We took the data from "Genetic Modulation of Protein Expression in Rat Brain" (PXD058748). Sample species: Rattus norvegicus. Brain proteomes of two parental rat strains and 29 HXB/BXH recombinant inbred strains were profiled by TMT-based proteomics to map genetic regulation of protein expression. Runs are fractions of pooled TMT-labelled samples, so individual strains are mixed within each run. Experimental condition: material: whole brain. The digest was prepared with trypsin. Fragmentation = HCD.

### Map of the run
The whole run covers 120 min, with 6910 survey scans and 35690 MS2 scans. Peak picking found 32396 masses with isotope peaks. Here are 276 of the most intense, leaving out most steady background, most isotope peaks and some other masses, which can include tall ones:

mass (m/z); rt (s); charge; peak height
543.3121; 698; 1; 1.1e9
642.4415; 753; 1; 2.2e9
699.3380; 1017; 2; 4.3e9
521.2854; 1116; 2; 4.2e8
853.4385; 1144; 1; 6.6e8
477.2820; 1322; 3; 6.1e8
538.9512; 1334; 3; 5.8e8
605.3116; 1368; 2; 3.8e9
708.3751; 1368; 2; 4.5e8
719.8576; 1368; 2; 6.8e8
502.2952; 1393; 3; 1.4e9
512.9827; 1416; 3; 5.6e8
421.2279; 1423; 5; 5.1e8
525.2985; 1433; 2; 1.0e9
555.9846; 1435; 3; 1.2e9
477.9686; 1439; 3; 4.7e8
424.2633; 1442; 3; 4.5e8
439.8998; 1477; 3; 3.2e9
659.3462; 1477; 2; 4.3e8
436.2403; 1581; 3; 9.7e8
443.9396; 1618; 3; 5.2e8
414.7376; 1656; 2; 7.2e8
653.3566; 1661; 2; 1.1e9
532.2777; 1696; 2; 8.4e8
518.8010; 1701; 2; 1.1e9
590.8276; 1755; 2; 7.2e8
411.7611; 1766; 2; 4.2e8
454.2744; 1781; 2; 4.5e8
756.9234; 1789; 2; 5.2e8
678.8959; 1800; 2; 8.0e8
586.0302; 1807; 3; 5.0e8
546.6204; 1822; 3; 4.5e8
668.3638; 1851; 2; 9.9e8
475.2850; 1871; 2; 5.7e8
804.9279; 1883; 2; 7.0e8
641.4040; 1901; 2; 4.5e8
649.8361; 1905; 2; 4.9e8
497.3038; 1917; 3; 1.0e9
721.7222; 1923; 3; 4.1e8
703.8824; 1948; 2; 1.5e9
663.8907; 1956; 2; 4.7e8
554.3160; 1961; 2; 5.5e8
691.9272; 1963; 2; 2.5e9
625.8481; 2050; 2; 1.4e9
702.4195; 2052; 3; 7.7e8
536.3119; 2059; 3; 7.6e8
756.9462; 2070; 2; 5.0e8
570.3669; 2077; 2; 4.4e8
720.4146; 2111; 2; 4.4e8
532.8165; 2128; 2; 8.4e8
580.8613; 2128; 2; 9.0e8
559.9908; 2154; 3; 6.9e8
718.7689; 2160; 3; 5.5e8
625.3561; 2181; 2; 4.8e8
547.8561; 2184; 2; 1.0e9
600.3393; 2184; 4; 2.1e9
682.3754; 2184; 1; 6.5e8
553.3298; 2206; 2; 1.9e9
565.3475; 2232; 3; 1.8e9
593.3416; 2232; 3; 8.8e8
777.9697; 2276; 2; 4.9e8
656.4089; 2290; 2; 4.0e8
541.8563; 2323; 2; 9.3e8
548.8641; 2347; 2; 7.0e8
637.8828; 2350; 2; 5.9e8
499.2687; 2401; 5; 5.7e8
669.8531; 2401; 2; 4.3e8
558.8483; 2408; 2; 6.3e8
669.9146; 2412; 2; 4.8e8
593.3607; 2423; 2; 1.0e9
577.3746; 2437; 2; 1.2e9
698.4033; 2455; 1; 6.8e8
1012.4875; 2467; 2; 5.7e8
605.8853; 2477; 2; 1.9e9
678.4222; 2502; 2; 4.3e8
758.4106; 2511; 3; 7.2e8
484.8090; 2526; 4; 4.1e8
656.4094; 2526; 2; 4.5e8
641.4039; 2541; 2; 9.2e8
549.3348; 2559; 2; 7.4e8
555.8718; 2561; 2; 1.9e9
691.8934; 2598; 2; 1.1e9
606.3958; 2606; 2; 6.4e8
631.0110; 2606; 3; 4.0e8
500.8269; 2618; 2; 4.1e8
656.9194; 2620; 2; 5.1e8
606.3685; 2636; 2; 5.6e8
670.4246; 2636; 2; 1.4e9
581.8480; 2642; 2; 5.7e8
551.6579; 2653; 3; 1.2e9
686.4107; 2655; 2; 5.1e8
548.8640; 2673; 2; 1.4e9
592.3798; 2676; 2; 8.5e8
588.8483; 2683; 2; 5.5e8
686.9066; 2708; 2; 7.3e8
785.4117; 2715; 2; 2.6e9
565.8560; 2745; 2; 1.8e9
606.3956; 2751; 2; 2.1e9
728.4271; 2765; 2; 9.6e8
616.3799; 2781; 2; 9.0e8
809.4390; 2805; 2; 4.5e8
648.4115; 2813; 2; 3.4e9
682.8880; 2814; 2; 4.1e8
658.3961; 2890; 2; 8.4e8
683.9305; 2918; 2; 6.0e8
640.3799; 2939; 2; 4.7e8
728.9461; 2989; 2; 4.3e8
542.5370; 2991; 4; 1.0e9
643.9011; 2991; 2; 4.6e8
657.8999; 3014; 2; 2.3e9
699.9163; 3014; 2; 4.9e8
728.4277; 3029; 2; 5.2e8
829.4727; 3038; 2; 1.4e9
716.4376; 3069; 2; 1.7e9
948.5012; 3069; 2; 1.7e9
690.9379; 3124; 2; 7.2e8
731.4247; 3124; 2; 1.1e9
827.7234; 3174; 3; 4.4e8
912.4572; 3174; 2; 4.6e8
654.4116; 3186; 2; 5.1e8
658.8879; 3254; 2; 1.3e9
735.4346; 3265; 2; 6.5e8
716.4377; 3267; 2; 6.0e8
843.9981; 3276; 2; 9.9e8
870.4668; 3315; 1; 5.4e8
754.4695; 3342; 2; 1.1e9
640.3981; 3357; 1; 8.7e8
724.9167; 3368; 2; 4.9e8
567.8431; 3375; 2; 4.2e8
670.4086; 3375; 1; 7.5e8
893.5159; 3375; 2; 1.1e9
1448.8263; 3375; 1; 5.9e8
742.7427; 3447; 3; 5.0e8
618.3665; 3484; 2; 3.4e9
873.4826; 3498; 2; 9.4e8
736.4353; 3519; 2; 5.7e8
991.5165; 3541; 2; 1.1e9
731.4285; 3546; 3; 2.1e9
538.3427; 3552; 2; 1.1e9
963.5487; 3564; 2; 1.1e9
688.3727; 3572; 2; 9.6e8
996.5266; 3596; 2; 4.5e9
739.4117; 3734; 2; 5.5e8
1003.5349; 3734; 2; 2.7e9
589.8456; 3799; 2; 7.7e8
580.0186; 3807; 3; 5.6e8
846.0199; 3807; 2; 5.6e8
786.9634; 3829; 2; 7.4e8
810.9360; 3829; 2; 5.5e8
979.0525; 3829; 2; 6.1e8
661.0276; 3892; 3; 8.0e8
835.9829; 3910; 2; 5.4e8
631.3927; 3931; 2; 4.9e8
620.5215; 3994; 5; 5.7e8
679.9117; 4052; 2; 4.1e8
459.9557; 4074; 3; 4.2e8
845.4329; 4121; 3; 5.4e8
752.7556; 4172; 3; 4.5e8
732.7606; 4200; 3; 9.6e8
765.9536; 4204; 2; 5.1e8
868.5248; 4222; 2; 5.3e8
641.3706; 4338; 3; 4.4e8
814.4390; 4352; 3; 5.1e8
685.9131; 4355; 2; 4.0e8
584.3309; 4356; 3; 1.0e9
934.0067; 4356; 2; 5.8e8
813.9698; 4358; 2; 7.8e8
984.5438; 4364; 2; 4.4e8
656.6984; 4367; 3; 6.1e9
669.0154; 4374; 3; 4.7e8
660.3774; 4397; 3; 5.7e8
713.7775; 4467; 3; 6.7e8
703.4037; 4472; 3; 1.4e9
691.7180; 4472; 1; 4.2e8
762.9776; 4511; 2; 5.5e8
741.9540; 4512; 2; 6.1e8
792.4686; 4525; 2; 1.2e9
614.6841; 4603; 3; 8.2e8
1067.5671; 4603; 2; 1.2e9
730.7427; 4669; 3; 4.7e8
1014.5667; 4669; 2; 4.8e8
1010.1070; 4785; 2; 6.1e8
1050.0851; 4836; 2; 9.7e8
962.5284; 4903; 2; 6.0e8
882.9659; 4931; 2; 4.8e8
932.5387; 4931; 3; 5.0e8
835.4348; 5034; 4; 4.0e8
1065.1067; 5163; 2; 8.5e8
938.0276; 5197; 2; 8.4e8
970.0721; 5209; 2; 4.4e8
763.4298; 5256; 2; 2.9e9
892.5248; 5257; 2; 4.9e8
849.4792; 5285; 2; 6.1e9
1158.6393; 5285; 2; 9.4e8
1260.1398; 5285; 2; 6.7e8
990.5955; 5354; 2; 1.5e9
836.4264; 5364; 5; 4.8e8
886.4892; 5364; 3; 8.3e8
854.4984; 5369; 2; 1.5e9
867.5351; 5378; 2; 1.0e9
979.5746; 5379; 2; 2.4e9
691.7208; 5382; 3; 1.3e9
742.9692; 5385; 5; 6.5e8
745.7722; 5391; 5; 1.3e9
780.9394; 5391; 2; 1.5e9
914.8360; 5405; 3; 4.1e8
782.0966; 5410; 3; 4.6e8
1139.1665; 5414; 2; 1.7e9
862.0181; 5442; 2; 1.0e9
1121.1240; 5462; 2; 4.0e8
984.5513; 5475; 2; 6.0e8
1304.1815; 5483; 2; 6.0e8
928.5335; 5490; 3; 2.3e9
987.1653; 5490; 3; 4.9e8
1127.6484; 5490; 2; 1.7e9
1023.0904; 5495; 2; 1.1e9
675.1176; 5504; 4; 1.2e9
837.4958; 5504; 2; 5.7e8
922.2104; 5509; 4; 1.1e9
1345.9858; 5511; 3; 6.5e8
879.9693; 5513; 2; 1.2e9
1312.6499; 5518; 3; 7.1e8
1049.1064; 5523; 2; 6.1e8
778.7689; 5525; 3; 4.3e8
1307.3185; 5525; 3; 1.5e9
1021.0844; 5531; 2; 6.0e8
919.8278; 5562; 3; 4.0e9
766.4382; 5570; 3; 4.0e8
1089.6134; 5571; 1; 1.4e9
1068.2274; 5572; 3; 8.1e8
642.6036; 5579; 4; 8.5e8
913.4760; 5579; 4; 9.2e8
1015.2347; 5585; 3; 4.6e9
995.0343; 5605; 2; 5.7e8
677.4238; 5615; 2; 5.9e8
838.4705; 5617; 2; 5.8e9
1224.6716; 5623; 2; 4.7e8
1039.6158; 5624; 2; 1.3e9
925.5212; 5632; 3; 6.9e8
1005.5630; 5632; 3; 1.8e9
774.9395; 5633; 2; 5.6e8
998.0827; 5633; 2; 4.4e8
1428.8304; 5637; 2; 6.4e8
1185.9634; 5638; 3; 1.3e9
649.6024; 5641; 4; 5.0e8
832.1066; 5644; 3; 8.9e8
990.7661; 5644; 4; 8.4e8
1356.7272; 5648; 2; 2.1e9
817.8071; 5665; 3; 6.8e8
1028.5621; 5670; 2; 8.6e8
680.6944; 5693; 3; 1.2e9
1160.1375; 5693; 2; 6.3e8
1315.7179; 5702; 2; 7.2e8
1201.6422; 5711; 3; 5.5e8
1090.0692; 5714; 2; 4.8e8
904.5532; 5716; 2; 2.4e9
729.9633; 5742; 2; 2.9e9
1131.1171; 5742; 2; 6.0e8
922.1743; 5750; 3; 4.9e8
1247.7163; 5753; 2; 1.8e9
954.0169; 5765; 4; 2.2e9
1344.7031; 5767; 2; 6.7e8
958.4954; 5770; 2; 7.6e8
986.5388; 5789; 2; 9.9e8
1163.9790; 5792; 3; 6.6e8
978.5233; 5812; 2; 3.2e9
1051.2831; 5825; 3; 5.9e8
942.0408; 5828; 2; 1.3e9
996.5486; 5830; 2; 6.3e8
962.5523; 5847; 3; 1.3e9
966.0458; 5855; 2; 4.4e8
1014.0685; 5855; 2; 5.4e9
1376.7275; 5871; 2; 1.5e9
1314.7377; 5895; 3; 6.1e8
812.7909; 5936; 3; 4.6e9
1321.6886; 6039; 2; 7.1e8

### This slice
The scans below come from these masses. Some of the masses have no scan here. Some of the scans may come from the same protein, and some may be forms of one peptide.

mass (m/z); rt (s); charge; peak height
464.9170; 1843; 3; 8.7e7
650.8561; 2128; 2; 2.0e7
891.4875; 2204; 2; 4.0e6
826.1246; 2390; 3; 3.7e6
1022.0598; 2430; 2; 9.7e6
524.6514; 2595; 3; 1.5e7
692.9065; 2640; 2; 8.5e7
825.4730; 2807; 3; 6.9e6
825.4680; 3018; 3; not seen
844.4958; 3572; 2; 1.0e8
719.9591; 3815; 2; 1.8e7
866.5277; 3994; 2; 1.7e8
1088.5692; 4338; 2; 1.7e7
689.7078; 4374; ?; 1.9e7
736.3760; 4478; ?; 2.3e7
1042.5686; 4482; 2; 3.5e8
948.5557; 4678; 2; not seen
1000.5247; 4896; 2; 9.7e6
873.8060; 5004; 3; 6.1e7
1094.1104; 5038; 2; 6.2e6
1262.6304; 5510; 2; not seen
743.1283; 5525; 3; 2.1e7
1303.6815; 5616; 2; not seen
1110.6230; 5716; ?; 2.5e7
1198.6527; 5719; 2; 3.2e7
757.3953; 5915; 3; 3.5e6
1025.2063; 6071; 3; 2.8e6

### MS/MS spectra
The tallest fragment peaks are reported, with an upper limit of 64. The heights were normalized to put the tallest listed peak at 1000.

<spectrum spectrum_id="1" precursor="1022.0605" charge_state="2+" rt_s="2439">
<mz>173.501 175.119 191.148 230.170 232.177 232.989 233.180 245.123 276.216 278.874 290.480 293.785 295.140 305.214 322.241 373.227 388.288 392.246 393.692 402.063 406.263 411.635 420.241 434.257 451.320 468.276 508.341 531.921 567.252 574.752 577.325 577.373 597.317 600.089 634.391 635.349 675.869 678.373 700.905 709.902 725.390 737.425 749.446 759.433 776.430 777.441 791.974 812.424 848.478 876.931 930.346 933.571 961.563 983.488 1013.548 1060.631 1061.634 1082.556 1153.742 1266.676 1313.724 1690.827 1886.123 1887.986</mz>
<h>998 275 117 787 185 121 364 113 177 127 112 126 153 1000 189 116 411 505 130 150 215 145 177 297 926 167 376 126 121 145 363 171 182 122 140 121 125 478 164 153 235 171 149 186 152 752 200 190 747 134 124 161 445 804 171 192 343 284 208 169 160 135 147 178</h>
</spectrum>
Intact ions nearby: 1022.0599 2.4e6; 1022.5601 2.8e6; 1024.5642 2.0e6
Matched peaks: [(451.320, "y1 +K[+304.2071]"), (508.341, "y2 +G"), (725.390, "y4 +GC[+57.0215]"), (812.424, "y5 +S"), (983.488, "y7 +GN"), (1082.556, "y8 +V"), (1266.676, "y10 +AL"), (392.246, "b1 +[+304.2071]-S"), (577.325, "b3 +GQ"), (678.373, "b4 +T"), (777.441, "b5 +V"), (848.478, "b6 +A"), (961.563, "b7 +L"), (1060.631, "b8 +V"), (759.433, "b5-H2O"), (749.446, "a5"), (933.571, "a7"), (1013.548, "parent-NH3^2"), (305.214, "whole tag")]
Ranked matches:
* [+304.2071]-SGQTVALVGNSGC[+57.0215]GK[+304.2071] - 99%

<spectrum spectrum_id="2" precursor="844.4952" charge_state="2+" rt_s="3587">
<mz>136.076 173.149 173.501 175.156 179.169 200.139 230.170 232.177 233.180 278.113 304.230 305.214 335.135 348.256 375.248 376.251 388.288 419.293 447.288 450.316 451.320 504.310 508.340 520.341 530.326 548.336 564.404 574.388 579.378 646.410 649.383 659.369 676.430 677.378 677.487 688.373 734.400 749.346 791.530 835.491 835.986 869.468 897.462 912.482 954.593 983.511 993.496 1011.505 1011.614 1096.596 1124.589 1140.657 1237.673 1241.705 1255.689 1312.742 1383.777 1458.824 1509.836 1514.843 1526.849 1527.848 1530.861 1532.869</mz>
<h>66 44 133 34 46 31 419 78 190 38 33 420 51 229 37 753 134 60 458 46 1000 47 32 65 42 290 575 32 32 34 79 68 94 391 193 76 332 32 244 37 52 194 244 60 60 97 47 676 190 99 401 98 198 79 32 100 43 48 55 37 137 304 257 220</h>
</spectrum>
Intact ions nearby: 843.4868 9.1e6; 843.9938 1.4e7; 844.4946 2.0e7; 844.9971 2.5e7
Matched peaks: [(451.320, "y1 +K[+304.2071]"), (564.404, "y2 +L"), (677.487, "y3 +I"), (791.530, "y4 +N"), (954.593, "y5 +Y"), (1011.614, "y6 +G"), (1140.657, "y7 +E"), (1241.705, "y8 +T"), (1312.742, "y9 +A"), (376.251, "b1 +[+304.2071]-A"), (447.288, "b2 +A"), (548.336, "b3 +T"), (677.378, "b4 +E"), (734.400, "b5 +G"), (897.462, "b6 +Y"), (1011.505, "b7 +N"), (1124.589, "b8 +I"), (1237.673, "b9 +L"), (530.326, "b3-H2O"), (659.369, "b4-H2O"), (993.496, "b7-H2O"), (348.256, "a1"), (419.293, "a2"), (520.341, "a3"), (649.383, "a4"), (869.468, "a6"), (983.511, "a7"), (1096.596, "a8"), (835.491, "parent-H2O^2"), (835.986, "parent-NH3^2"), (278.113, "int. YN"), (335.135, "int. GYN"), (136.076, "Imm-Y"), (305.214, "whole tag")]
Ranked matches:
* [+304.2071]-AATEGYNILK[+304.2071] - 99%

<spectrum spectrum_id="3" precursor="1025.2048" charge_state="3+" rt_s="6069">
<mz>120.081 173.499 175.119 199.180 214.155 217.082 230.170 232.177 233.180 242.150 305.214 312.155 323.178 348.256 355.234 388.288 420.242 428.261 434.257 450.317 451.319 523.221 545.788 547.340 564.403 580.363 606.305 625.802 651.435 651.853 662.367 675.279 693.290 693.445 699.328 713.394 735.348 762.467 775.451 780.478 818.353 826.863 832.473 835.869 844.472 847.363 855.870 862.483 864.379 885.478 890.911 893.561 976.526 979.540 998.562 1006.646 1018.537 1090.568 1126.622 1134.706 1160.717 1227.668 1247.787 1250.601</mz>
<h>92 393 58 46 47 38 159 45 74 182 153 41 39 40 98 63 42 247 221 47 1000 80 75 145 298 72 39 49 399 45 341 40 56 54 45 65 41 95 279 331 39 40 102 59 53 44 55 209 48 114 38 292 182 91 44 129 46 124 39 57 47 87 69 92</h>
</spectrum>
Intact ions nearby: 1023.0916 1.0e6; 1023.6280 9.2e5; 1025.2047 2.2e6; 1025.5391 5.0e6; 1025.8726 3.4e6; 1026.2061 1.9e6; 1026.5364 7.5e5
Matched peaks: [(451.319, "y1 +K[+304.2071]"), (564.403, "y2 +L"), (651.435, "y3 +S"), (780.478, "y4 +E"), (893.561, "y5 +L"), (1006.646, "y6 +L"), (1134.706, "y7 +Q"), (1247.787, "y8 +L"), (434.257, "b1 +[+304.2071]-E"), (547.340, "b2 +L"), (662.367, "b3 +D"), (775.451, "b4 +L"), (862.483, "b5 +S"), (976.526, "b6 +N"), (1090.568, "b7 +N"), (1250.601, "b8 +C[+57.0215]"), (762.467, "y4-H2O"), (844.472, "b5-H2O"), (214.155, "int. LQ-CO"), (217.082, "int. DT"), (242.150, "int. LQ"), (355.234, "int. LQL"), (305.214, "whole tag")]
Ranked matches:
* [+304.2071]-ELDLSNNC[+57.0215]M[+15.9949]GDTGVLQLLESLK[+304.2071] - 99%

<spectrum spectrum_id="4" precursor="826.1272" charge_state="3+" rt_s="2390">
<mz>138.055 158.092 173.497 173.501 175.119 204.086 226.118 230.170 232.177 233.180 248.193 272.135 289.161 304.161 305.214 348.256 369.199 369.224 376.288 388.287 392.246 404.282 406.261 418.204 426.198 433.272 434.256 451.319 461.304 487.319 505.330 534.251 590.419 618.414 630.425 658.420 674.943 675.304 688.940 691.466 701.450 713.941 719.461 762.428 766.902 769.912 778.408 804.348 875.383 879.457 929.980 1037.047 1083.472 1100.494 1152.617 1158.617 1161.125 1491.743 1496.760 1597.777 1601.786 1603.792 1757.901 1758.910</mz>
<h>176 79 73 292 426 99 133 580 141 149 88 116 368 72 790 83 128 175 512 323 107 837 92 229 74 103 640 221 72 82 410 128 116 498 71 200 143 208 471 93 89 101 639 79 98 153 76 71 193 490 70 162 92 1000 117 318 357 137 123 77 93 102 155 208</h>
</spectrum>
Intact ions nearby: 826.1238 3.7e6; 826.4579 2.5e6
Matched peaks: [(175.119, "y1 +R"), (289.161, "y2 +N"), (418.204, "y3 +E"), (675.304, "y5 +QE"), (804.348, "y6 +E"), (875.383, "y7 +A"), (1100.494, "y9 +PQ"), (766.902, "y10^2 +K[+304.2071]"), (1757.901, "y12 +PQ"), (879.457, "y12^2"), (929.980, "y13^2 +T"), (1037.047, "y15^2 +TL"), (404.282, "b1 +[+304.2071]-V"), (505.330, "b2 +T"), (618.414, "b3 +L"), (719.461, "b4 +T"), (688.940, "b7^2 +PQK[+304.2071]"), (158.092, "y1-NH3"), (272.135, "y2-NH3"), (1083.472, "y9-NH3"), (487.319, "b2-H2O"), (701.450, "b4-H2O"), (376.288, "a1"), (590.419, "a3"), (691.466, "a4"), (226.118, "int. PQ"), (426.198, "int. PQAE"), (658.420, "int. PQK[+304.2071]"), (305.214, "whole tag"), (1758.910, "y12+i")]
Ranked matches:
* [+304.2071]-VTLTPQK[+304.2071]PQAEQEENR - 99%

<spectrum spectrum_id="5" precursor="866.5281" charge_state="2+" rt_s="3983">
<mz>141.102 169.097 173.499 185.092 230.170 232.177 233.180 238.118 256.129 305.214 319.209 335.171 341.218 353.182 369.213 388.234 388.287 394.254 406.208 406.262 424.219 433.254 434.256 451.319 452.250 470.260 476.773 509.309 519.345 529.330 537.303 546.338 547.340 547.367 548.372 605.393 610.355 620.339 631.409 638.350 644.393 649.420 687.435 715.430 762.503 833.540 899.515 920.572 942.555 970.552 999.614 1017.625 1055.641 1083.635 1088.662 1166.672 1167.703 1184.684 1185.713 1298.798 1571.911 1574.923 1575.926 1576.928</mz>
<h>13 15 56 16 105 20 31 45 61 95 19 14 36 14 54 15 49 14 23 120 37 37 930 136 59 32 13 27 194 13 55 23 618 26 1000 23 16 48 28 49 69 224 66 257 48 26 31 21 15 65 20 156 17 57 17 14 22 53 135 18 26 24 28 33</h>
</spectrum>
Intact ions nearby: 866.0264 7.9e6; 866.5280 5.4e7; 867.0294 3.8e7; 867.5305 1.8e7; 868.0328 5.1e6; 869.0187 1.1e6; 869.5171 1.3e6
Matched peaks: [(451.319, "y1 +K[+304.2071]"), (548.372, "y2 +P"), (649.420, "y3 +T"), (762.503, "y4 +L"), (833.540, "y5 +A"), (920.572, "y6 +S"), (1017.625, "y7 +P"), (1088.662, "y8 +A"), (1185.713, "y9 +P"), (1298.798, "y10 +I"), (434.256, "b1 +[+304.2071]-E"), (547.340, "b2 +I"), (644.393, "b3 +P"), (715.430, "b4 +A"), (899.515, "b6 +PS"), (970.552, "b7 +A"), (1083.635, "b8 +L"), (1184.684, "b9 +T"), (631.409, "y3-H2O"), (999.614, "y7-H2O"), (1167.703, "y9-H2O"), (529.330, "b2-H2O"), (1166.672, "b9-H2O"), (406.262, "a1"), (519.345, "a2"), (687.435, "a4"), (942.555, "a7"), (1055.641, "a8"), (141.102, "int. PA-CO"), (169.097, "int. PA"), (185.092, "int. PS"), (238.118, "int. APS-H2O"), (256.129, "int. APS"), (353.182, "int. PAPS"), (369.213, "int. PSAL"), (424.219, "int. PAPSA"), (470.260, "int. PSALT"), (537.303, "int. PAPSAL"), (305.214, "whole tag")]
Ranked matches:
* [+304.2071]-EIPAPSALTPK[+304.2071] - 99%

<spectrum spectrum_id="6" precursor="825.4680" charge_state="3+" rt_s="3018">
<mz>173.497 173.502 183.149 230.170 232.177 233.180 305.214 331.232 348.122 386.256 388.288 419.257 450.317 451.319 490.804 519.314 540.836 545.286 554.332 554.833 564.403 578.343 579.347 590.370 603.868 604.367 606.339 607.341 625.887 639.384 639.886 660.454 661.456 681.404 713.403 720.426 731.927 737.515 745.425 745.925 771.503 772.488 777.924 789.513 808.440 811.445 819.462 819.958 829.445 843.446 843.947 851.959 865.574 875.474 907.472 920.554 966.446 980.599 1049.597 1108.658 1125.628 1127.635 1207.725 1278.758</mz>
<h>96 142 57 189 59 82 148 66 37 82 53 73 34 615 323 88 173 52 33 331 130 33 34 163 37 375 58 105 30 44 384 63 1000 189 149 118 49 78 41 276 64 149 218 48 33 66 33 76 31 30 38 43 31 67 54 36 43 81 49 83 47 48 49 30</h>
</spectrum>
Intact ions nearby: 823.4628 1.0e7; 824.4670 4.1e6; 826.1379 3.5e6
Matched peaks: [(451.319, "y1 +K[+304.2071]"), (564.403, "y2 +L"), (661.456, "y3 +P"), (331.232, "y3^2"), (789.513, "y4 +Q"), (920.554, "y5 +M"), (1049.597, "y6 +E"), (737.515, "b1 +[+304.2071]-K[+304.2071]"), (865.574, "b2 +Q"), (980.599, "b3 +D"), (490.804, "b3^2"), (519.314, "b4^2 +G"), (1108.658, "b5 +A"), (554.833, "b5^2"), (1207.725, "b6 +V"), (604.367, "b6^2"), (1278.758, "b7 +A"), (639.886, "b7^2"), (713.403, "b8^2 +M[+15.9949]"), (777.924, "b9^2 +E"), (843.446, "b10^2 +M"), (907.472, "b11^2 +Q"), (771.503, "y4-H2O"), (772.488, "y4-NH3"), (819.462, "parent-H2O^3"), (348.122, "int. AM[+15.9949]E"), (305.214, "whole tag"), (843.947, "b10^2+i")]
Ranked matches:
* [+304.2071]-K[+304.2071]QDGAVAM[+15.9949]EMQPLK[+304.2071] - 99%

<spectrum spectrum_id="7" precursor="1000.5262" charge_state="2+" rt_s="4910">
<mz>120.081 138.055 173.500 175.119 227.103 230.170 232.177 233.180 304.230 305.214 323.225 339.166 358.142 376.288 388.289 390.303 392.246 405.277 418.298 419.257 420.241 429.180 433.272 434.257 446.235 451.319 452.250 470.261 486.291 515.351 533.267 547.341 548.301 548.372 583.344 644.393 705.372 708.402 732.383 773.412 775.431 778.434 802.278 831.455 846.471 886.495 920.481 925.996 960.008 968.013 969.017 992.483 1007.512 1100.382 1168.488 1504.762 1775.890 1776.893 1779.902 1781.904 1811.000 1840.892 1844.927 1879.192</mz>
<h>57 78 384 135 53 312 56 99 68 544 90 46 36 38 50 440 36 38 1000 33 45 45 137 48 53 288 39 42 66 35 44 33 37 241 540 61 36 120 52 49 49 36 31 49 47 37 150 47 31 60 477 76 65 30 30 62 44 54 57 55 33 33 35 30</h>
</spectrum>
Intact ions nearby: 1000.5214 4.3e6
Matched peaks: [(451.319, "y1 +K[+304.2071]"), (548.372, "y2 +P"), (708.402, "y3 +C[+57.0215]"), (920.481, "y5 +PD"), (1007.512, "y6 +S"), (418.298, "b1 +[+304.2071]-L"), (515.351, "b2 +P"), (644.393, "b3 +E"), (775.431, "b4 +M"), (846.471, "b5 +A"), (390.303, "a1"), (358.142, "int. PEM"), (429.180, "int. PEMA"), (120.081, "Imm-F"), (305.214, "whole tag")]
Ranked matches:
* [+304.2071]-LPEMAFSPDC[+57.0215]PK[+304.2071] - 99%

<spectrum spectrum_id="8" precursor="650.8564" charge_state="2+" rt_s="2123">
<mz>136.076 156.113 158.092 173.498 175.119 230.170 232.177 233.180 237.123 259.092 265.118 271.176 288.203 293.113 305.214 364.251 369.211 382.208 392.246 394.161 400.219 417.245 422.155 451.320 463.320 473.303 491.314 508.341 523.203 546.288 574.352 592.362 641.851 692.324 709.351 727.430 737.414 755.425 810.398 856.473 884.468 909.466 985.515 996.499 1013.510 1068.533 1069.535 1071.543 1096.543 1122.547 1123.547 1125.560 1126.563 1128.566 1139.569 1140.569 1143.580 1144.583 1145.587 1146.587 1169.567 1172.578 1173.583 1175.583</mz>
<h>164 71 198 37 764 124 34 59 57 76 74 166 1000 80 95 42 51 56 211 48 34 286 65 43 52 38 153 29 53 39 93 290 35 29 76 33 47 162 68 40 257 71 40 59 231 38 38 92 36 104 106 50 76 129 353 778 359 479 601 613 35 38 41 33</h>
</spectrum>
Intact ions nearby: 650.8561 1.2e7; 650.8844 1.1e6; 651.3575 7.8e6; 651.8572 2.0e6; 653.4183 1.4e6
Matched peaks: [(175.119, "y1 +R"), (288.203, "y2 +L"), (417.245, "y3 +E"), (546.288, "y4 +E"), (709.351, "y5 +Y"), (810.398, "y6 +T"), (909.466, "y7 +V"), (392.246, "b1 +[+304.2071]-S"), (491.314, "b2 +V"), (592.362, "b3 +T"), (755.425, "b4 +Y"), (884.468, "b5 +E"), (1013.510, "b6 +E"), (158.092, "y1-NH3"), (271.176, "y2-NH3"), (400.219, "y3-NH3"), (692.324, "y5-NH3"), (473.303, "b2-H2O"), (574.352, "b3-H2O"), (737.414, "b4-H2O"), (364.251, "a1"), (463.320, "a2"), (727.430, "a4"), (856.473, "a5"), (985.515, "a6"), (641.851, "parent-H2O^2"), (237.123, "int. TY-CO"), (259.092, "int. EE"), (265.118, "int. TY"), (293.113, "int. YE"), (394.161, "int. TYE"), (422.155, "int. YEE"), (523.203, "int. TYEE"), (136.076, "Imm-Y"), (305.214, "whole tag")]
Ranked matches:
* [+304.2071]-SVTYEELR - 99%

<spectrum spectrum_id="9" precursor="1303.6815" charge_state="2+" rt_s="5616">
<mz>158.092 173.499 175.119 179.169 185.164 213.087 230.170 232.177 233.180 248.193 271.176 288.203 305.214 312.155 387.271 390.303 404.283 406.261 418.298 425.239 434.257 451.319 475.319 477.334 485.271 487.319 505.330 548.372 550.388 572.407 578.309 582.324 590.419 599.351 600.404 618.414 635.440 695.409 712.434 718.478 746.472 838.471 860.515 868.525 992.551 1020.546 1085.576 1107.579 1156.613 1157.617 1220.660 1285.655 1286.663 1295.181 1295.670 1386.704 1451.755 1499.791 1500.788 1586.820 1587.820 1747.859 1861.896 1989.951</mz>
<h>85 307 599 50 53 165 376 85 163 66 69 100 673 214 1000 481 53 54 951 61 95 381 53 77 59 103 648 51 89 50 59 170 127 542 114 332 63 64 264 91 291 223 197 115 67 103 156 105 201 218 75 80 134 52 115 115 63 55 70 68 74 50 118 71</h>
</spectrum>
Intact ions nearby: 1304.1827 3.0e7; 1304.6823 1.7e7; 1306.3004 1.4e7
Matched peaks: [(175.119, "y1 +R"), (288.203, "y2 +L"), (387.271, "y3 +V"), (599.351, "y5 +PD"), (712.434, "y6 +L"), (868.525, "y8 +GV"), (1085.576, "y10 +GC[+57.0215]"), (1156.613, "y11 +A"), (1285.655, "y12 +E"), (1386.704, "y13 +T"), (1499.791, "y14 +L"), (1586.820, "y15 +S"), (418.298, "b1 +[+304.2071]-L"), (505.330, "b2 +S"), (618.414, "b3 +L"), (746.472, "b4 +Q"), (860.515, "b5 +N"), (1020.546, "b6 +C[+57.0215]"), (1107.579, "b7 +S"), (1220.660, "b8 +L"), (158.092, "y1-NH3"), (271.176, "y2-NH3"), (485.271, "y4-NH3"), (582.324, "y5-NH3"), (695.409, "y6-NH3"), (487.319, "b2-H2O"), (600.404, "b3-H2O"), (390.303, "a1"), (477.334, "a2"), (590.419, "a3"), (718.478, "a4"), (992.551, "a6"), (1295.181, "parent-NH3^2"), (213.087, "int. PD"), (312.155, "int. PDV"), (425.239, "int. VLPD"), (305.214, "whole tag"), (1157.617, "y11+i"), (1500.788, "y14+i"), (1587.820, "y15+i")]
Ranked matches:
* [+304.2071]-LSLQNC[+57.0215]SLTEAGC[+57.0215]GVLPDVLR - 99%

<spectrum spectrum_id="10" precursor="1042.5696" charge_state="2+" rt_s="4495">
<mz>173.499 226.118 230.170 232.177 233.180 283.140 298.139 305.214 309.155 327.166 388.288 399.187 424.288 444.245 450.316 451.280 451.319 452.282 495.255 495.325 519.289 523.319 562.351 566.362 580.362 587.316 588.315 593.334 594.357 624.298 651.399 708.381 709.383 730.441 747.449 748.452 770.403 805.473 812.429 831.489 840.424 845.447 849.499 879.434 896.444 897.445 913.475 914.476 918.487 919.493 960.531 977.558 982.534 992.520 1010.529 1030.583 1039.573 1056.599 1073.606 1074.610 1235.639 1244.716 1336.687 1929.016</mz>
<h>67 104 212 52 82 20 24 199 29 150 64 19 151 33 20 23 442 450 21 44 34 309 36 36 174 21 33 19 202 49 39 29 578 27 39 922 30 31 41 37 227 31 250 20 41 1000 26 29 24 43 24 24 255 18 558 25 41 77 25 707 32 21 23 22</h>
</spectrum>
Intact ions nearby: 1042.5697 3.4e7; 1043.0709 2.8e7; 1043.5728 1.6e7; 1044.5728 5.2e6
Matched peaks: [(451.319, "y1 +K[+304.2071]"), (580.362, "y2 +E"), (651.399, "y3 +A"), (748.452, "y4 +P"), (849.499, "y5 +T"), (977.558, "y6 +Q"), (1074.610, "y7 +P"), (1244.716, "y9 +GI"), (452.282, "b1 +[+304.2071]-F"), (523.319, "b2 +A"), (594.357, "b3 +A"), (709.383, "b4 +D"), (840.424, "b5 +M"), (897.445, "b6 +G"), (1010.529, "b7 +I"), (1235.639, "b9 +PQ"), (1336.687, "b10 +T"), (562.351, "y2-H2O"), (730.441, "y4-H2O"), (831.489, "y5-H2O"), (960.531, "y6-NH3"), (1056.599, "y7-H2O"), (879.434, "b6-H2O"), (992.520, "b7-H2O"), (424.288, "a1"), (495.325, "a2"), (566.362, "a3"), (812.429, "a5"), (982.534, "a7"), (226.118, "int. PQ"), (298.139, "int. PAE"), (309.155, "int. PQT-H2O"), (327.166, "int. PQT"), (399.187, "int. TPAE"), (495.255, "int. PQTPA"), (624.298, "int. PQTPAE"), (305.214, "whole tag")]
Ranked matches:
* [+304.2071]-FAADMGIPQTPAEK[+304.2071] - 99%

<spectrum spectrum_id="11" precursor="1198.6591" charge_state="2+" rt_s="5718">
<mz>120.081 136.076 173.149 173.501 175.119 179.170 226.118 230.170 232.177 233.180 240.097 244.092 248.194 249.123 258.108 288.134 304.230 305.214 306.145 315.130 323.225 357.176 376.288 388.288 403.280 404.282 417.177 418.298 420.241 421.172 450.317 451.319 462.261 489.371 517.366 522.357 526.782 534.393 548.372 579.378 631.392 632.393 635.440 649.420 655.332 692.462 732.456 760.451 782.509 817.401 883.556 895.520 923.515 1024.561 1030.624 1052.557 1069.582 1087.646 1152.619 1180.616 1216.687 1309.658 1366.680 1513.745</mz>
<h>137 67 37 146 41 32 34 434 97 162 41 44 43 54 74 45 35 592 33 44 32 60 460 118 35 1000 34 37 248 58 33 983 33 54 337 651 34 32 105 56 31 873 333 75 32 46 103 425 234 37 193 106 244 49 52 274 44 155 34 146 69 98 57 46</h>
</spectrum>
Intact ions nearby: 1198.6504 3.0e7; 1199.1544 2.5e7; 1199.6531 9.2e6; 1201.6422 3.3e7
Matched peaks: [(451.319, "y1 +K[+304.2071]"), (522.357, "y2 +A"), (635.440, "y3 +L"), (782.509, "y4 +F"), (883.556, "y5 +T"), (1030.624, "y6 +F"), (1087.646, "y7 +G"), (1216.687, "y8 +E"), (404.282, "b1 +[+304.2071]-V"), (517.366, "b2 +L"), (632.393, "b3 +D"), (760.451, "b4 +Q"), (923.515, "b5 +Y"), (1052.557, "b6 +E"), (1180.616, "b7 +Q"), (1309.658, "b8 +E"), (1366.680, "b9 +G"), (1513.745, "b10 +F"), (376.288, "a1"), (489.371, "a2"), (732.456, "a4"), (895.520, "a5"), (1024.561, "a6"), (1152.619, "a7"), (240.097, "int. EQ-H2O"), (244.092, "int. DQ"), (249.123, "int. FT"), (258.108, "int. EQ"), (288.134, "int. GFT-H2O"), (306.145, "int. GFT"), (315.130, "int. QEG"), (357.176, "int. LDQ"), (421.172, "int. QYE"), (120.081, "Imm-F"), (136.076, "Imm-Y"), (305.214, "whole tag")]
Ranked matches:
* [+304.2071]-VLDQYEQEGFTFLAK[+304.2071] - 90%

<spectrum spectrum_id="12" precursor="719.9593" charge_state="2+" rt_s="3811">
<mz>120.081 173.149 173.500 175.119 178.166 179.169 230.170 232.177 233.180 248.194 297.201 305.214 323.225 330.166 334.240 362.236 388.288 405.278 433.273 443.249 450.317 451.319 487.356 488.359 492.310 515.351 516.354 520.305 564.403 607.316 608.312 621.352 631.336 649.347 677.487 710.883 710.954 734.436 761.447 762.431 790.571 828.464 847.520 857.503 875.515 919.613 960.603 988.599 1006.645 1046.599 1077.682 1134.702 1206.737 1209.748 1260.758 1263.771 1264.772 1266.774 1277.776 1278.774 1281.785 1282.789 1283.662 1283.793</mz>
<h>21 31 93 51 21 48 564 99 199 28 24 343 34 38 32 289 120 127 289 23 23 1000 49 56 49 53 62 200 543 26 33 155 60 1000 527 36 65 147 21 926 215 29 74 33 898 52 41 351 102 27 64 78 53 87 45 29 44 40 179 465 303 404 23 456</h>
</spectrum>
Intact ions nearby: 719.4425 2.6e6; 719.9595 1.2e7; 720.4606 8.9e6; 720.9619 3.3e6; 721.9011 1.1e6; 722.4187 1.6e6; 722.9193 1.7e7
Matched peaks: [(451.319, "y1 +K[+304.2071]"), (564.403, "y2 +L"), (677.487, "y3 +L"), (790.571, "y4 +I"), (919.613, "y5 +E"), (1006.645, "y6 +S"), (1077.682, "y7 +A"), (362.236, "b1 +[+304.2071]-G"), (433.273, "b2 +A"), (520.305, "b3 +S"), (649.347, "b4 +E"), (762.431, "b5 +I"), (875.515, "b6 +L"), (988.599, "b7 +L"), (631.336, "b4-H2O"), (857.503, "b6-H2O"), (334.240, "a1"), (405.278, "a2"), (492.310, "a3"), (621.352, "a4"), (734.436, "a5"), (847.520, "a6"), (960.603, "a7"), (710.954, "parent-H2O^2"), (330.166, "int. SEI"), (443.249, "int. SEIL"), (305.214, "whole tag")]
Ranked matches:
* [+304.2071]-GASEILLK[+304.2071] - 50%
* [+304.2071]-GASEIILK[+304.2071] - 50%
Leucine and isoleucine cannot be told apart here.

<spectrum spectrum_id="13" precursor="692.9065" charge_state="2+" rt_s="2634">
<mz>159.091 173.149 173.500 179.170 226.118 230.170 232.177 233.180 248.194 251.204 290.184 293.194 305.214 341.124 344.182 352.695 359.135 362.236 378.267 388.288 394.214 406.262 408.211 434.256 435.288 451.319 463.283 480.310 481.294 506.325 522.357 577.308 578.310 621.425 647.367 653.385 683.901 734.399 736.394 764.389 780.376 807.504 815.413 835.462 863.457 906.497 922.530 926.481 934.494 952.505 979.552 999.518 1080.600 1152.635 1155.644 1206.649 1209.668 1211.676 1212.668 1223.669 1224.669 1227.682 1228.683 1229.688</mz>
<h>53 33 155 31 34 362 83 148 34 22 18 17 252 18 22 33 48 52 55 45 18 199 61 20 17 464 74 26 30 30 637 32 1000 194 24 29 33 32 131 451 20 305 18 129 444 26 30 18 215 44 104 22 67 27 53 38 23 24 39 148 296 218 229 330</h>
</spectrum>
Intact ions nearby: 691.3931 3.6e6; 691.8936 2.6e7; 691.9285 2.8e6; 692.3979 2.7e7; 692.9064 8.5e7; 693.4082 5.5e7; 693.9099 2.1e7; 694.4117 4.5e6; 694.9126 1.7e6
Matched peaks: [(451.319, "y1 +K[+304.2071]"), (522.357, "y2 +A"), (621.425, "y3 +V"), (807.504, "y4 +W"), (922.530, "y5 +D"), (979.552, "y6 +G"), (406.262, "b1 +[+304.2071]-T"), (463.283, "b2 +G"), (578.310, "b3 +D"), (764.389, "b4 +W"), (863.457, "b5 +V"), (934.494, "b6 +A"), (378.267, "a1"), (435.288, "a2"), (736.394, "a4"), (835.462, "a5"), (906.497, "a6"), (683.901, "parent-H2O^2"), (359.135, "int. GDW"), (159.091, "Imm-W"), (305.214, "whole tag")]
Ranked matches:
* [+304.2071]-TGDWVAK[+304.2071] - 99%

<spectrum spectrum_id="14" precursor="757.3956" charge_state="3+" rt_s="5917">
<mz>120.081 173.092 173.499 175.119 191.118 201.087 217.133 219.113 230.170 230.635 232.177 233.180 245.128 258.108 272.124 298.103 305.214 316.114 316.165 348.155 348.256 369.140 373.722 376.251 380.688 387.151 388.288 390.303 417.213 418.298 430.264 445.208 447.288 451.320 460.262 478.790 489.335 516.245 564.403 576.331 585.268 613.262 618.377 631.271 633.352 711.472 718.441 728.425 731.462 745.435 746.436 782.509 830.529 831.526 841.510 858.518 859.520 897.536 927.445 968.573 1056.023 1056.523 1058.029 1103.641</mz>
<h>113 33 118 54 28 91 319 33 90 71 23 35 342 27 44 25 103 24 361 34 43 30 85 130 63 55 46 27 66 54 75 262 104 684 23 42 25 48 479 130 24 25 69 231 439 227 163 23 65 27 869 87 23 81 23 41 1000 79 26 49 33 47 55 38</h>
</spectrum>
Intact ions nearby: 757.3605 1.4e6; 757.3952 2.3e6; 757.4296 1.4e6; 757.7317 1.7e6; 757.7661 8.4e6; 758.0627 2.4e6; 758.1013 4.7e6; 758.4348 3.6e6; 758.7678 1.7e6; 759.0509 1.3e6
Matched peaks: [(175.119, "y1 +R"), (460.262, "y3 +RE"), (230.635, "y3^2"), (380.688, "y6^2 +QGD"), (585.268, "y9^2 +FFD"), (418.298, "b1 +[+304.2071]-I"), (489.335, "b2 +A"), (618.377, "b3 +E"), (731.462, "b4 +L"), (830.529, "b5 +V"), (390.303, "a1"), (120.081, "Imm-F"), (305.214, "whole tag")]
Ranked matches:
* [+304.2071]-IAELVAAEFFDQGDRER - 75%
Likely also present: [+304.2071]-AAEGLLPFAEADAFLK[+304.2071]/3 at m/z 757.77, with b2 447.288, y1 451.320, y2 564.403, b3 576.331, b4 633.352, y3 711.472, b5 746.436, y4 782.509, b6 859.520, y5 897.536, y6 968.573, b8 1103.641

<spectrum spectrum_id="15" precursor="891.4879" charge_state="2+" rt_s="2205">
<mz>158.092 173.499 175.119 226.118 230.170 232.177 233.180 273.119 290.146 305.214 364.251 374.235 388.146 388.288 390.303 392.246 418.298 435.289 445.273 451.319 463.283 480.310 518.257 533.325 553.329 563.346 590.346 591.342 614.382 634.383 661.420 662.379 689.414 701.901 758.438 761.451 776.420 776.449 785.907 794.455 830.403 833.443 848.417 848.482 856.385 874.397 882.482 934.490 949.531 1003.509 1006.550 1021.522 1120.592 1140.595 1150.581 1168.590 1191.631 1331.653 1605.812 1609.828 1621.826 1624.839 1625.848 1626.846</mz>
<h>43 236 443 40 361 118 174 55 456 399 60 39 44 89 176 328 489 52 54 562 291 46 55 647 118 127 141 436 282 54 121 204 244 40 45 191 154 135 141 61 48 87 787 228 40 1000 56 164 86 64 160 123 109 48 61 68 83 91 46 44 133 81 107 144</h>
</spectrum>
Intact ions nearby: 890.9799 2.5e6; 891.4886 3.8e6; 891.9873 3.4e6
Matched peaks: [(451.319, "y1 +K[+304.2071]"), (614.382, "y2 +Y"), (761.451, "y3 +F"), (848.482, "y4 +S"), (949.531, "y5 +T"), (1006.550, "y6 +G"), (1120.592, "y7 +N"), (1191.631, "y8 +A"), (392.246, "b1 +[+304.2071]-S"), (463.283, "b2 +A"), (591.342, "b3 +Q"), (662.379, "b4 +A"), (776.420, "b5 +N"), (833.443, "b6 +G"), (934.490, "b7 +T"), (1021.522, "b8 +S"), (1168.590, "b9 +F"), (1331.653, "b10 +Y"), (445.273, "b2-H2O"), (1003.509, "b8-H2O"), (1150.581, "b9-H2O"), (364.251, "a1"), (435.289, "a2"), (563.346, "a3"), (634.383, "a4"), (1140.595, "a9"), (882.482, "parent-H2O^2"), (273.119, "int. NGT"), (305.214, "whole tag")]
Ranked matches:
* [+304.2071]-SAQANGTSFYK[+304.2071] - 99%

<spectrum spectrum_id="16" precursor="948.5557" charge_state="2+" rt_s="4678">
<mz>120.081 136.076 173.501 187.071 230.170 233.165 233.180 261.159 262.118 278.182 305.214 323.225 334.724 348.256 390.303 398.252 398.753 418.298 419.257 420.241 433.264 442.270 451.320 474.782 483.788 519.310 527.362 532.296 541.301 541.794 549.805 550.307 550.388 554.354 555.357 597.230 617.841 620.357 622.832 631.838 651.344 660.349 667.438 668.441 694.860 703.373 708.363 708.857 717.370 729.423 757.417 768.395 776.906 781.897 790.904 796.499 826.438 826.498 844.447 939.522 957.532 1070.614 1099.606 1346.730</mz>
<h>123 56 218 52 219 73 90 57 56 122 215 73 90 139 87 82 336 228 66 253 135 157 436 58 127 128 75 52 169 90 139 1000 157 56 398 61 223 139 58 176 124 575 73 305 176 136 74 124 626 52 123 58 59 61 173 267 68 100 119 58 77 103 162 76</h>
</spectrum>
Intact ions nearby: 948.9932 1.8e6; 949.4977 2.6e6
Matched peaks: [(451.320, "y1 +K[+304.2071]"), (550.388, "y2 +V"), (826.498, "y4 +FE"), (420.241, "b1 +[+304.2071]-D"), (519.310, "b2 +V"), (620.357, "b3 +T"), (757.417, "b4 +H"), (844.447, "b5 +S"), (957.532, "b6 +I"), (1070.614, "b7 +I"), (1346.730, "b9 +FE"), (826.438, "b5-H2O"), (939.522, "b6-H2O"), (729.423, "a4"), (120.081, "Imm-F"), (305.214, "whole tag")]
Ranked matches:
* [+304.2071]-DVTHSIIFEVK[+304.2071] - 99%

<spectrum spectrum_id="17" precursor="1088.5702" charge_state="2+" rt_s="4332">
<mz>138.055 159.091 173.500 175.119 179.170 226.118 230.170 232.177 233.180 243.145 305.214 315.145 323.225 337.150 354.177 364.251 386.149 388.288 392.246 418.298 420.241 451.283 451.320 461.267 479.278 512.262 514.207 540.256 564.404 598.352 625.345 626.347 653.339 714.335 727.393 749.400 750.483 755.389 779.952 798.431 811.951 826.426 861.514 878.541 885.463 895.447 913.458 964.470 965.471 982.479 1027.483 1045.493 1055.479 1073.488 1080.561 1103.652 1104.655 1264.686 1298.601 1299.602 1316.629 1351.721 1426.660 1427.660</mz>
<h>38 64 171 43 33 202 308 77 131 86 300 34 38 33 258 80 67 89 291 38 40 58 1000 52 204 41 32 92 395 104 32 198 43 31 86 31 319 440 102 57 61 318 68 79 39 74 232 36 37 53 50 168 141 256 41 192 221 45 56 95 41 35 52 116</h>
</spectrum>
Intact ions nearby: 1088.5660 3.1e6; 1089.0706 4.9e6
Matched peaks: [(451.320, "y1 +K[+304.2071]"), (564.404, "y2 +I"), (750.483, "y3 +W"), (878.541, "y4 +Q"), (1103.652, "y6 +PQ"), (392.246, "b1 +[+304.2071]-S"), (479.278, "b2 +S"), (626.347, "b3 +F"), (755.389, "b4 +E"), (826.426, "b5 +A"), (913.458, "b6 +S"), (1073.488, "b7 +C[+57.0215]"), (1298.601, "b9 +PQ"), (1426.660, "b10 +Q"), (861.514, "y4-NH3"), (461.267, "b2-H2O"), (895.447, "b6-H2O"), (1055.479, "b7-H2O"), (364.251, "a1"), (451.283, "a2"), (598.352, "a3"), (727.393, "a4"), (798.431, "a5"), (885.463, "a6"), (1045.493, "a7"), (226.118, "int. PQ"), (315.145, "int. QW"), (354.177, "int. PQQ"), (386.149, "int. C[+57.0215]PQ"), (514.207, "int. C[+57.0215]PQQ"), (540.256, "int. PQQW"), (653.339, "int. PQQWI"), (159.091, "Imm-W"), (305.214, "whole tag"), (1104.655, "y6+i")]
Ranked matches:
* [+304.2071]-SSFEASC[+57.0215]PQQWIK[+304.2071] - 99%

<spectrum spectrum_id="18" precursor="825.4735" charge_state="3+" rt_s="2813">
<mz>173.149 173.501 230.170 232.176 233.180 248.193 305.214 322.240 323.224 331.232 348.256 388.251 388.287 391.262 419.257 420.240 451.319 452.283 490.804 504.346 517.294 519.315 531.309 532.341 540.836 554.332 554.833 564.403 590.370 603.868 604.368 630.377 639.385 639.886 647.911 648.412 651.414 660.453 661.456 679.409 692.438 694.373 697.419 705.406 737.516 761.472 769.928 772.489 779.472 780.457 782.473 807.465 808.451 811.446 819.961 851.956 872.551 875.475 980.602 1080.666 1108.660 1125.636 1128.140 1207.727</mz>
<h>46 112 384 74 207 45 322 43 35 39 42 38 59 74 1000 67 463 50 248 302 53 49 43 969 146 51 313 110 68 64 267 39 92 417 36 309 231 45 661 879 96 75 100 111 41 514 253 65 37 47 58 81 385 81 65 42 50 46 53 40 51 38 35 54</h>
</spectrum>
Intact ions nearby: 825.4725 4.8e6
Same precursor as scan 6, but 3 min earlier. A modification may sit on another residue here, which would move the fragments between the two sites. Recurring here: scan 6's b5^2, b6, b6^2, b7^2, y1, y2, y3 and y3^2.
Matched peaks: [(451.319, "y1 +K[+304.2071]"), (564.403, "y2 +L"), (661.456, "y3 +P"), (331.232, "y3^2"), (737.516, "b1 +[+304.2071]-K[+304.2071]"), (980.602, "b3 +QD"), (490.804, "b3^2"), (519.315, "b4^2 +G"), (1108.660, "b5 +A"), (554.833, "b5^2"), (1207.727, "b6 +V"), (604.368, "b6^2"), (639.886, "b7^2 +A"), (705.406, "b8^2 +M"), (769.928, "b9^2 +E"), (772.489, "y4-NH3"), (872.551, "y5-CH4SO"), (1080.666, "a5"), (305.214, "whole tag")]
Ranked matches:
* [+304.2071]-K[+304.2071]QDGAVAMEM[+15.9949]QPLK[+304.2071] - 90%

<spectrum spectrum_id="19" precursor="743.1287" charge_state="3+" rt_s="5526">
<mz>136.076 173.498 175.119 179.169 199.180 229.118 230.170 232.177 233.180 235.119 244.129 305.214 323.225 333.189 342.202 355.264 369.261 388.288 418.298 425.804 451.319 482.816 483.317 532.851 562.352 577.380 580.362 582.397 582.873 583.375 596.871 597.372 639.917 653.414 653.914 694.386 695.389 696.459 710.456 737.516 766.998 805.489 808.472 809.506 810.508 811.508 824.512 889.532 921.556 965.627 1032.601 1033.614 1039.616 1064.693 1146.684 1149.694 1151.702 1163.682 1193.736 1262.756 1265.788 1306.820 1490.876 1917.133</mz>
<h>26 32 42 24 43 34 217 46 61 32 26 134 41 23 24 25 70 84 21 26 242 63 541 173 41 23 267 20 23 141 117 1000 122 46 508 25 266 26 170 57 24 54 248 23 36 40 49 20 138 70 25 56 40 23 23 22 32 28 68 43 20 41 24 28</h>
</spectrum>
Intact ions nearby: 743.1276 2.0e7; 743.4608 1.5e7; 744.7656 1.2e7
Matched peaks: [(451.319, "y1 +K[+304.2071]"), (580.362, "y2 +E"), (695.389, "y3 +D"), (808.472, "y4 +L"), (921.556, "y5 +I"), (1163.682, "y7 +EI"), (1262.756, "y8 +V"), (737.516, "b1 +[+304.2071]-K[+304.2071]"), (369.261, "b1^2"), (425.804, "b2^2 +L"), (965.627, "b3 +D"), (483.317, "b3^2"), (1064.693, "b4 +V"), (532.851, "b4^2"), (1193.736, "b5 +E"), (597.372, "b5^2"), (1306.820, "b6 +I"), (653.914, "b6^2"), (710.456, "b7^2 +I"), (766.998, "b8^2 +L"), (824.512, "b9^2 +D"), (562.352, "y2-H2O"), (229.118, "int. LD"), (342.202, "int. VEI"), (305.214, "whole tag")]
Ranked matches:
* [+304.2071]-K[+304.2071]LDVEIILDEK[+304.2071] - 99%

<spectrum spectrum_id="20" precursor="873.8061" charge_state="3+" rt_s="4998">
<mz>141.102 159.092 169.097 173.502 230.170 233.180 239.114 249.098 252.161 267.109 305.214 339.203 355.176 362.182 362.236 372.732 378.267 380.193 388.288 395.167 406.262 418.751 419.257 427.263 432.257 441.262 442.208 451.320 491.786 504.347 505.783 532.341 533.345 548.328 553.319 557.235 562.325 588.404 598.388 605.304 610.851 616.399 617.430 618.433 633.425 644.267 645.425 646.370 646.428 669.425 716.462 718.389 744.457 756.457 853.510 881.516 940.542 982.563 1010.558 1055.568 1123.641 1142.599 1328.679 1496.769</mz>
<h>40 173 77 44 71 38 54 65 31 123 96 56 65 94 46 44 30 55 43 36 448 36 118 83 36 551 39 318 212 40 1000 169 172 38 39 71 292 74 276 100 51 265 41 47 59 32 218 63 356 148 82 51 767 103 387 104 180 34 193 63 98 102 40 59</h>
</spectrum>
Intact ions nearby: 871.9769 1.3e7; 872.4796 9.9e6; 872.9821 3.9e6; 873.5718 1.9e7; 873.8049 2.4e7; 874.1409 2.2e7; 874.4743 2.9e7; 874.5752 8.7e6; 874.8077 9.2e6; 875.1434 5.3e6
Matched peaks: [(451.320, "y1 +K[+304.2071]"), (598.388, "y2 +F"), (669.425, "y3 +A"), (756.457, "y4 +S"), (853.510, "y5 +P"), (427.263, "y5^2"), (940.542, "y6 +S"), (1055.568, "y7 +D"), (1142.599, "y8 +S"), (1328.679, "y9 +W"), (1496.769, "y11 +PA"), (406.262, "b1 +[+304.2071]-T"), (616.399, "b3 +PL"), (744.457, "b4 +Q"), (881.516, "b5 +H"), (441.262, "b5^2"), (1010.558, "b6 +E"), (505.783, "b6^2"), (1123.641, "b7 +L"), (562.325, "b7^2"), (610.851, "b8^2 +P"), (646.370, "b9^2 +A"), (432.257, "b5-H2O^2"), (553.319, "b7-H2O^2"), (378.267, "a1"), (588.404, "a3"), (716.462, "a4"), (982.563, "a6"), (141.102, "int. PA-CO"), (169.097, "int. PA"), (239.114, "int. HE-CO"), (249.098, "int. HE-H2O"), (267.109, "int. HE"), (339.203, "int. PLQ"), (355.176, "int. PAW"), (362.182, "int. HEL-H2O"), (380.193, "int. HEL"), (395.167, "int. QHE"), (442.208, "int. PAWS"), (557.235, "int. PAWSD"), (605.304, "int. PLQHE"), (644.267, "int. PAWSDS"), (718.389, "int. PLQHEL"), (159.092, "Imm-W"), (305.214, "whole tag")]
Ranked matches:
* [+304.2071]-TPLQHELPAWSDSPSAFK[+304.2071] - 99%

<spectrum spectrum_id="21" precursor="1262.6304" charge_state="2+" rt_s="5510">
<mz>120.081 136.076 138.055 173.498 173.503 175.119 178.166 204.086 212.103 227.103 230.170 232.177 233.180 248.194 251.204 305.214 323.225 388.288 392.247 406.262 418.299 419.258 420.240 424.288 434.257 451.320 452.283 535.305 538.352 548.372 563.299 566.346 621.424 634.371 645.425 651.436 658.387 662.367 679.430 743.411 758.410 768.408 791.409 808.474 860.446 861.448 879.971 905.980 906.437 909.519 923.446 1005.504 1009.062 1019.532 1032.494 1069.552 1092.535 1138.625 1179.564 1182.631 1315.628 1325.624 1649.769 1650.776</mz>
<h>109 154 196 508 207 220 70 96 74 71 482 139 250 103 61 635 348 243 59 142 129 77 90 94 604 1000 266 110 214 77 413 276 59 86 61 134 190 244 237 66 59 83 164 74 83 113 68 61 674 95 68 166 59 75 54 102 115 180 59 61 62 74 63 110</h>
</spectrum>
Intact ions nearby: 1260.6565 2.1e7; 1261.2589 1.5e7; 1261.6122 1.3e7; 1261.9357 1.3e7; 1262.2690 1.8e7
Matched peaks: [(451.320, "y1 +K[+304.2071]"), (566.346, "y2 +D"), (679.430, "y3 +L"), (808.474, "y4 +E"), (909.519, "y5 +T"), (1069.552, "y6 +C[+57.0215]"), (1182.631, "y7 +L"), (434.257, "b1 +[+304.2071]-E"), (563.299, "b2 +E"), (662.367, "b3 +V"), (791.409, "b4 +E"), (906.437, "b5 +D"), (1005.504, "b6 +V"), (1092.535, "b7 +S"), (1179.564, "b8 +S"), (923.446, "y13-NH3^2"), (406.262, "a1"), (535.305, "a2"), (634.371, "a3"), (136.076, "Imm-Y"), (305.214, "whole tag")]
Ranked matches:
* [+304.2071]-EEVEDVSSYLC[+57.0215]TELDK[+304.2071] - 99%

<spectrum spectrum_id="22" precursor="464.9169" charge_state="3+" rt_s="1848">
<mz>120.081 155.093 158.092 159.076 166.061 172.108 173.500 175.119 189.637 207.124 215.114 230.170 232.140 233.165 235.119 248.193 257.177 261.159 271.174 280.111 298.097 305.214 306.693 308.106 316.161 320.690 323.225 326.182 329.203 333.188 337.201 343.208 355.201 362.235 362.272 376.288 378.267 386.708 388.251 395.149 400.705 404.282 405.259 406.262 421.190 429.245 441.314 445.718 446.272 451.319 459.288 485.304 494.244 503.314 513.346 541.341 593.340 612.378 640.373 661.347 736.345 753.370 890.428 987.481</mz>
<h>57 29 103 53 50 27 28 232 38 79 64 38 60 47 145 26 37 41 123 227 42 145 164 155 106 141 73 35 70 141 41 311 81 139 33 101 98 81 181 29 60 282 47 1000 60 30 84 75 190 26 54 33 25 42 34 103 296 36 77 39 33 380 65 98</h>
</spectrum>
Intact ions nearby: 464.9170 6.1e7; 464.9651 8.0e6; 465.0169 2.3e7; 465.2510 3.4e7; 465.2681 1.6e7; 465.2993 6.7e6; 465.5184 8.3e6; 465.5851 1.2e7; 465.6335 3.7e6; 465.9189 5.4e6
Matched peaks: [(175.119, "y1 +R"), (232.140, "y2 +G"), (333.188, "y3 +T"), (446.272, "y4 +L"), (593.340, "y5 +F"), (753.370, "y6 +C[+57.0215]"), (890.428, "y7 +H"), (445.718, "y7^2"), (987.481, "y8 +P"), (494.244, "y8^2"), (406.262, "b1 +[+304.2071]-T"), (503.314, "b2 +P"), (640.373, "b3 +H"), (320.690, "b3^2"), (400.705, "b4^2 +C[+57.0215]"), (158.092, "y1-NH3"), (215.114, "y2-NH3"), (316.161, "y3-NH3"), (429.245, "y4-NH3"), (736.345, "y6-NH3"), (485.304, "b2-H2O"), (378.267, "a1"), (612.378, "a3"), (159.076, "int. TG"), (207.124, "int. PH-CO"), (233.165, "int. FL-CO"), (235.119, "int. PH"), (261.159, "int. FL"), (280.111, "int. C[+57.0215]F-CO"), (298.097, "int. HC[+57.0215]"), (308.106, "int. C[+57.0215]F"), (395.149, "int. PHC[+57.0215]"), (421.190, "int. C[+57.0215]FL"), (120.081, "Imm-F"), (305.214, "whole tag")]
Ranked matches:
* [+304.2071]-TPHC[+57.0215]FLTGR - 99%

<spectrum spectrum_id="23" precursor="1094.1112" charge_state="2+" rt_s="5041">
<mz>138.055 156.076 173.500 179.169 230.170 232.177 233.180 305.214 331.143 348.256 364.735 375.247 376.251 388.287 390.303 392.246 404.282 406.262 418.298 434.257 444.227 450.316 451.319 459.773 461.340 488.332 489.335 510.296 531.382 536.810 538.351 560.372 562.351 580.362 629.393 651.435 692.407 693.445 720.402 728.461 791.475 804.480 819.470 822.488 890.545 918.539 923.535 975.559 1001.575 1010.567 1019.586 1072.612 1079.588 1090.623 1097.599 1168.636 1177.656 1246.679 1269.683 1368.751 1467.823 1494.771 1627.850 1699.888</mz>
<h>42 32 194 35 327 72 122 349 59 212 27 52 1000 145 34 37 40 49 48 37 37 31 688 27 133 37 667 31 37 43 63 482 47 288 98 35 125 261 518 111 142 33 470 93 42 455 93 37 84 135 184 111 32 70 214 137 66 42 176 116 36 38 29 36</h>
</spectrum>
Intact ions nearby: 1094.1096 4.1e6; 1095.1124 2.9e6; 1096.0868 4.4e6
Matched peaks: [(451.319, "y1 +K[+304.2071]"), (580.362, "y2 +E"), (693.445, "y3 +L"), (822.488, "y4 +E"), (923.535, "y5 +T"), (1010.567, "y6 +S"), (1097.599, "y7 +S"), (1168.636, "y8 +A"), (1269.683, "y9 +T"), (1368.751, "y10 +V"), (1467.823, "y11 +V"), (1627.850, "y12 +C[+57.0215]"), (376.251, "b1 +[+304.2071]-A"), (489.335, "b2 +I"), (560.372, "b3 +A"), (720.402, "b4 +C[+57.0215]"), (819.470, "b5 +V"), (918.539, "b6 +V"), (1019.586, "b7 +T"), (1090.623, "b8 +A"), (1177.656, "b9 +S"), (1494.771, "b12 +STE"), (562.351, "y2-H2O"), (804.480, "y4-H2O"), (1079.588, "y7-H2O"), (1001.575, "b7-H2O"), (1072.612, "b8-H2O"), (1246.679, "b10-H2O"), (348.256, "a1"), (461.340, "a2"), (692.407, "a4"), (791.475, "a5"), (890.545, "a6"), (331.143, "int. AC[+57.0215]V"), (444.227, "int. IAC[+57.0215]V"), (305.214, "whole tag")]
Ranked matches:
* [+304.2071]-AIAC[+57.0215]VVTASSTELEK[+304.2071] - 99%

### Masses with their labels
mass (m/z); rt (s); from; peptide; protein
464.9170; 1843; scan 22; [+304.2071]-TPHC[+57.0215]FLTGR; Asrgl1
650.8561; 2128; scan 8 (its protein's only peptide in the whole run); [+304.2071]-SVTYEELR; Ociad1 (rests on one peptide)
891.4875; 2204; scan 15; [+304.2071]-SAQANGTSFYK[+304.2071]; Slc30a9
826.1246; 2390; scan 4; [+304.2071]-VTLTPQK[+304.2071]PQAEQEENR; Anapc1
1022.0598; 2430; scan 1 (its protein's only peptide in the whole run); [+304.2071]-SGQTVALVGNSGC[+57.0215]GK[+304.2071]; Abcb1a (or a close relative) (rests on one peptide)
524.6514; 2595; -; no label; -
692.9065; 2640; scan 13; [+304.2071]-TGDWVAK[+304.2071]; Asrgl1
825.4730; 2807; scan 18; [+304.2071]-K[+304.2071]QDGAVAMEM[+15.9949]QPLK[+304.2071]; Atp2b3
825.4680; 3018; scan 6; [+304.2071]-K[+304.2071]QDGAVAM[+15.9949]EMQPLK[+304.2071]; Atp2b3
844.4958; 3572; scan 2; [+304.2071]-AATEGYNILK[+304.2071]; Asrgl1
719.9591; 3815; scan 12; [+304.2071]-GASEILLK[+304.2071] (I or L uncertain); Atp2b3 (or a close relative)
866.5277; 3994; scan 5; [+304.2071]-EIPAPSALTPK[+304.2071]; Atp2b3
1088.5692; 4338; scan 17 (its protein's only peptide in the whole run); [+304.2071]-SSFEASC[+57.0215]PQQWIK[+304.2071]; Coa6 (rests on one peptide)
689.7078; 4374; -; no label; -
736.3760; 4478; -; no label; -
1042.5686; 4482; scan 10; [+304.2071]-FAADMGIPQTPAEK[+304.2071]; Asrgl1
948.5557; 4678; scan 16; [+304.2071]-DVTHSIIFEVK[+304.2071]; Atg7
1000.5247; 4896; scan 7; [+304.2071]-LPEMAFSPDC[+57.0215]PK[+304.2071]; Atg7
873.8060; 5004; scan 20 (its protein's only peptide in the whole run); [+304.2071]-TPLQHELPAWSDSPSAFK[+304.2071]; Nt5dc3 (rests on one peptide)
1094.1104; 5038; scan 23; [+304.2071]-AIAC[+57.0215]VVTASSTELEK[+304.2071]; Ecpas
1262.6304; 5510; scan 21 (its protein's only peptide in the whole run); [+304.2071]-EEVEDVSSYLC[+57.0215]TELDK[+304.2071]; Mapk8ip3 (rests on one peptide)
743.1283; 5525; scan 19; [+304.2071]-K[+304.2071]LDVEIILDEK[+304.2071]; Rnmt
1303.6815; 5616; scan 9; [+304.2071]-LSLQNC[+57.0215]SLTEAGC[+57.0215]GVLPDVLR; Rnh1
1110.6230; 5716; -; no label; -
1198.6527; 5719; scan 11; [+304.2071]-VLDQYEQEGFTFLAK[+304.2071]; Atg7
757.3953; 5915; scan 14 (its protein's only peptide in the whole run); [+304.2071]-IAELVAAEFFDQGDRER (uncertain); Pde5a, if the peptide is right (rests on one peptide)
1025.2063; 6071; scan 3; [+304.2071]-ELDLSNNC[+57.0215]M[+15.9949]GDTGVLQLLESLK[+304.2071]; Rnh1

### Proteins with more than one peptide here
- Scans 2, 10, 13 and 22: 4 peptides of Isoaspartyl peptidase/L-asparaginase (Asrgl1, Q8VI04). These scans cover residues 53-62, 135-143, 148-161 and 294-300 of its 333 residues.
- Scans 3 and 9: 2 peptides of Ribonuclease inhibitor (Rnh1, A6HXQ3). These scans cover residues 121-141 and 433-454 of its 492 residues.
- Scans 5, 6, 12 and 18: 3 peptides of Plasma membrane calcium-transporting ATPase 3 (Atp2b3, Q64568). These scans cover residues 322-335, 497-507 and 600-607 of its 1258 residues. 1 of the peptides could also come from a close relative.
- Scans 7, 11 and 16: 3 peptides of Ubiquitin-like modifier-activating enzyme ATG7 (Atg7, Q641Y5). These scans cover residues 274-296 and 648-662 of its 698 residues.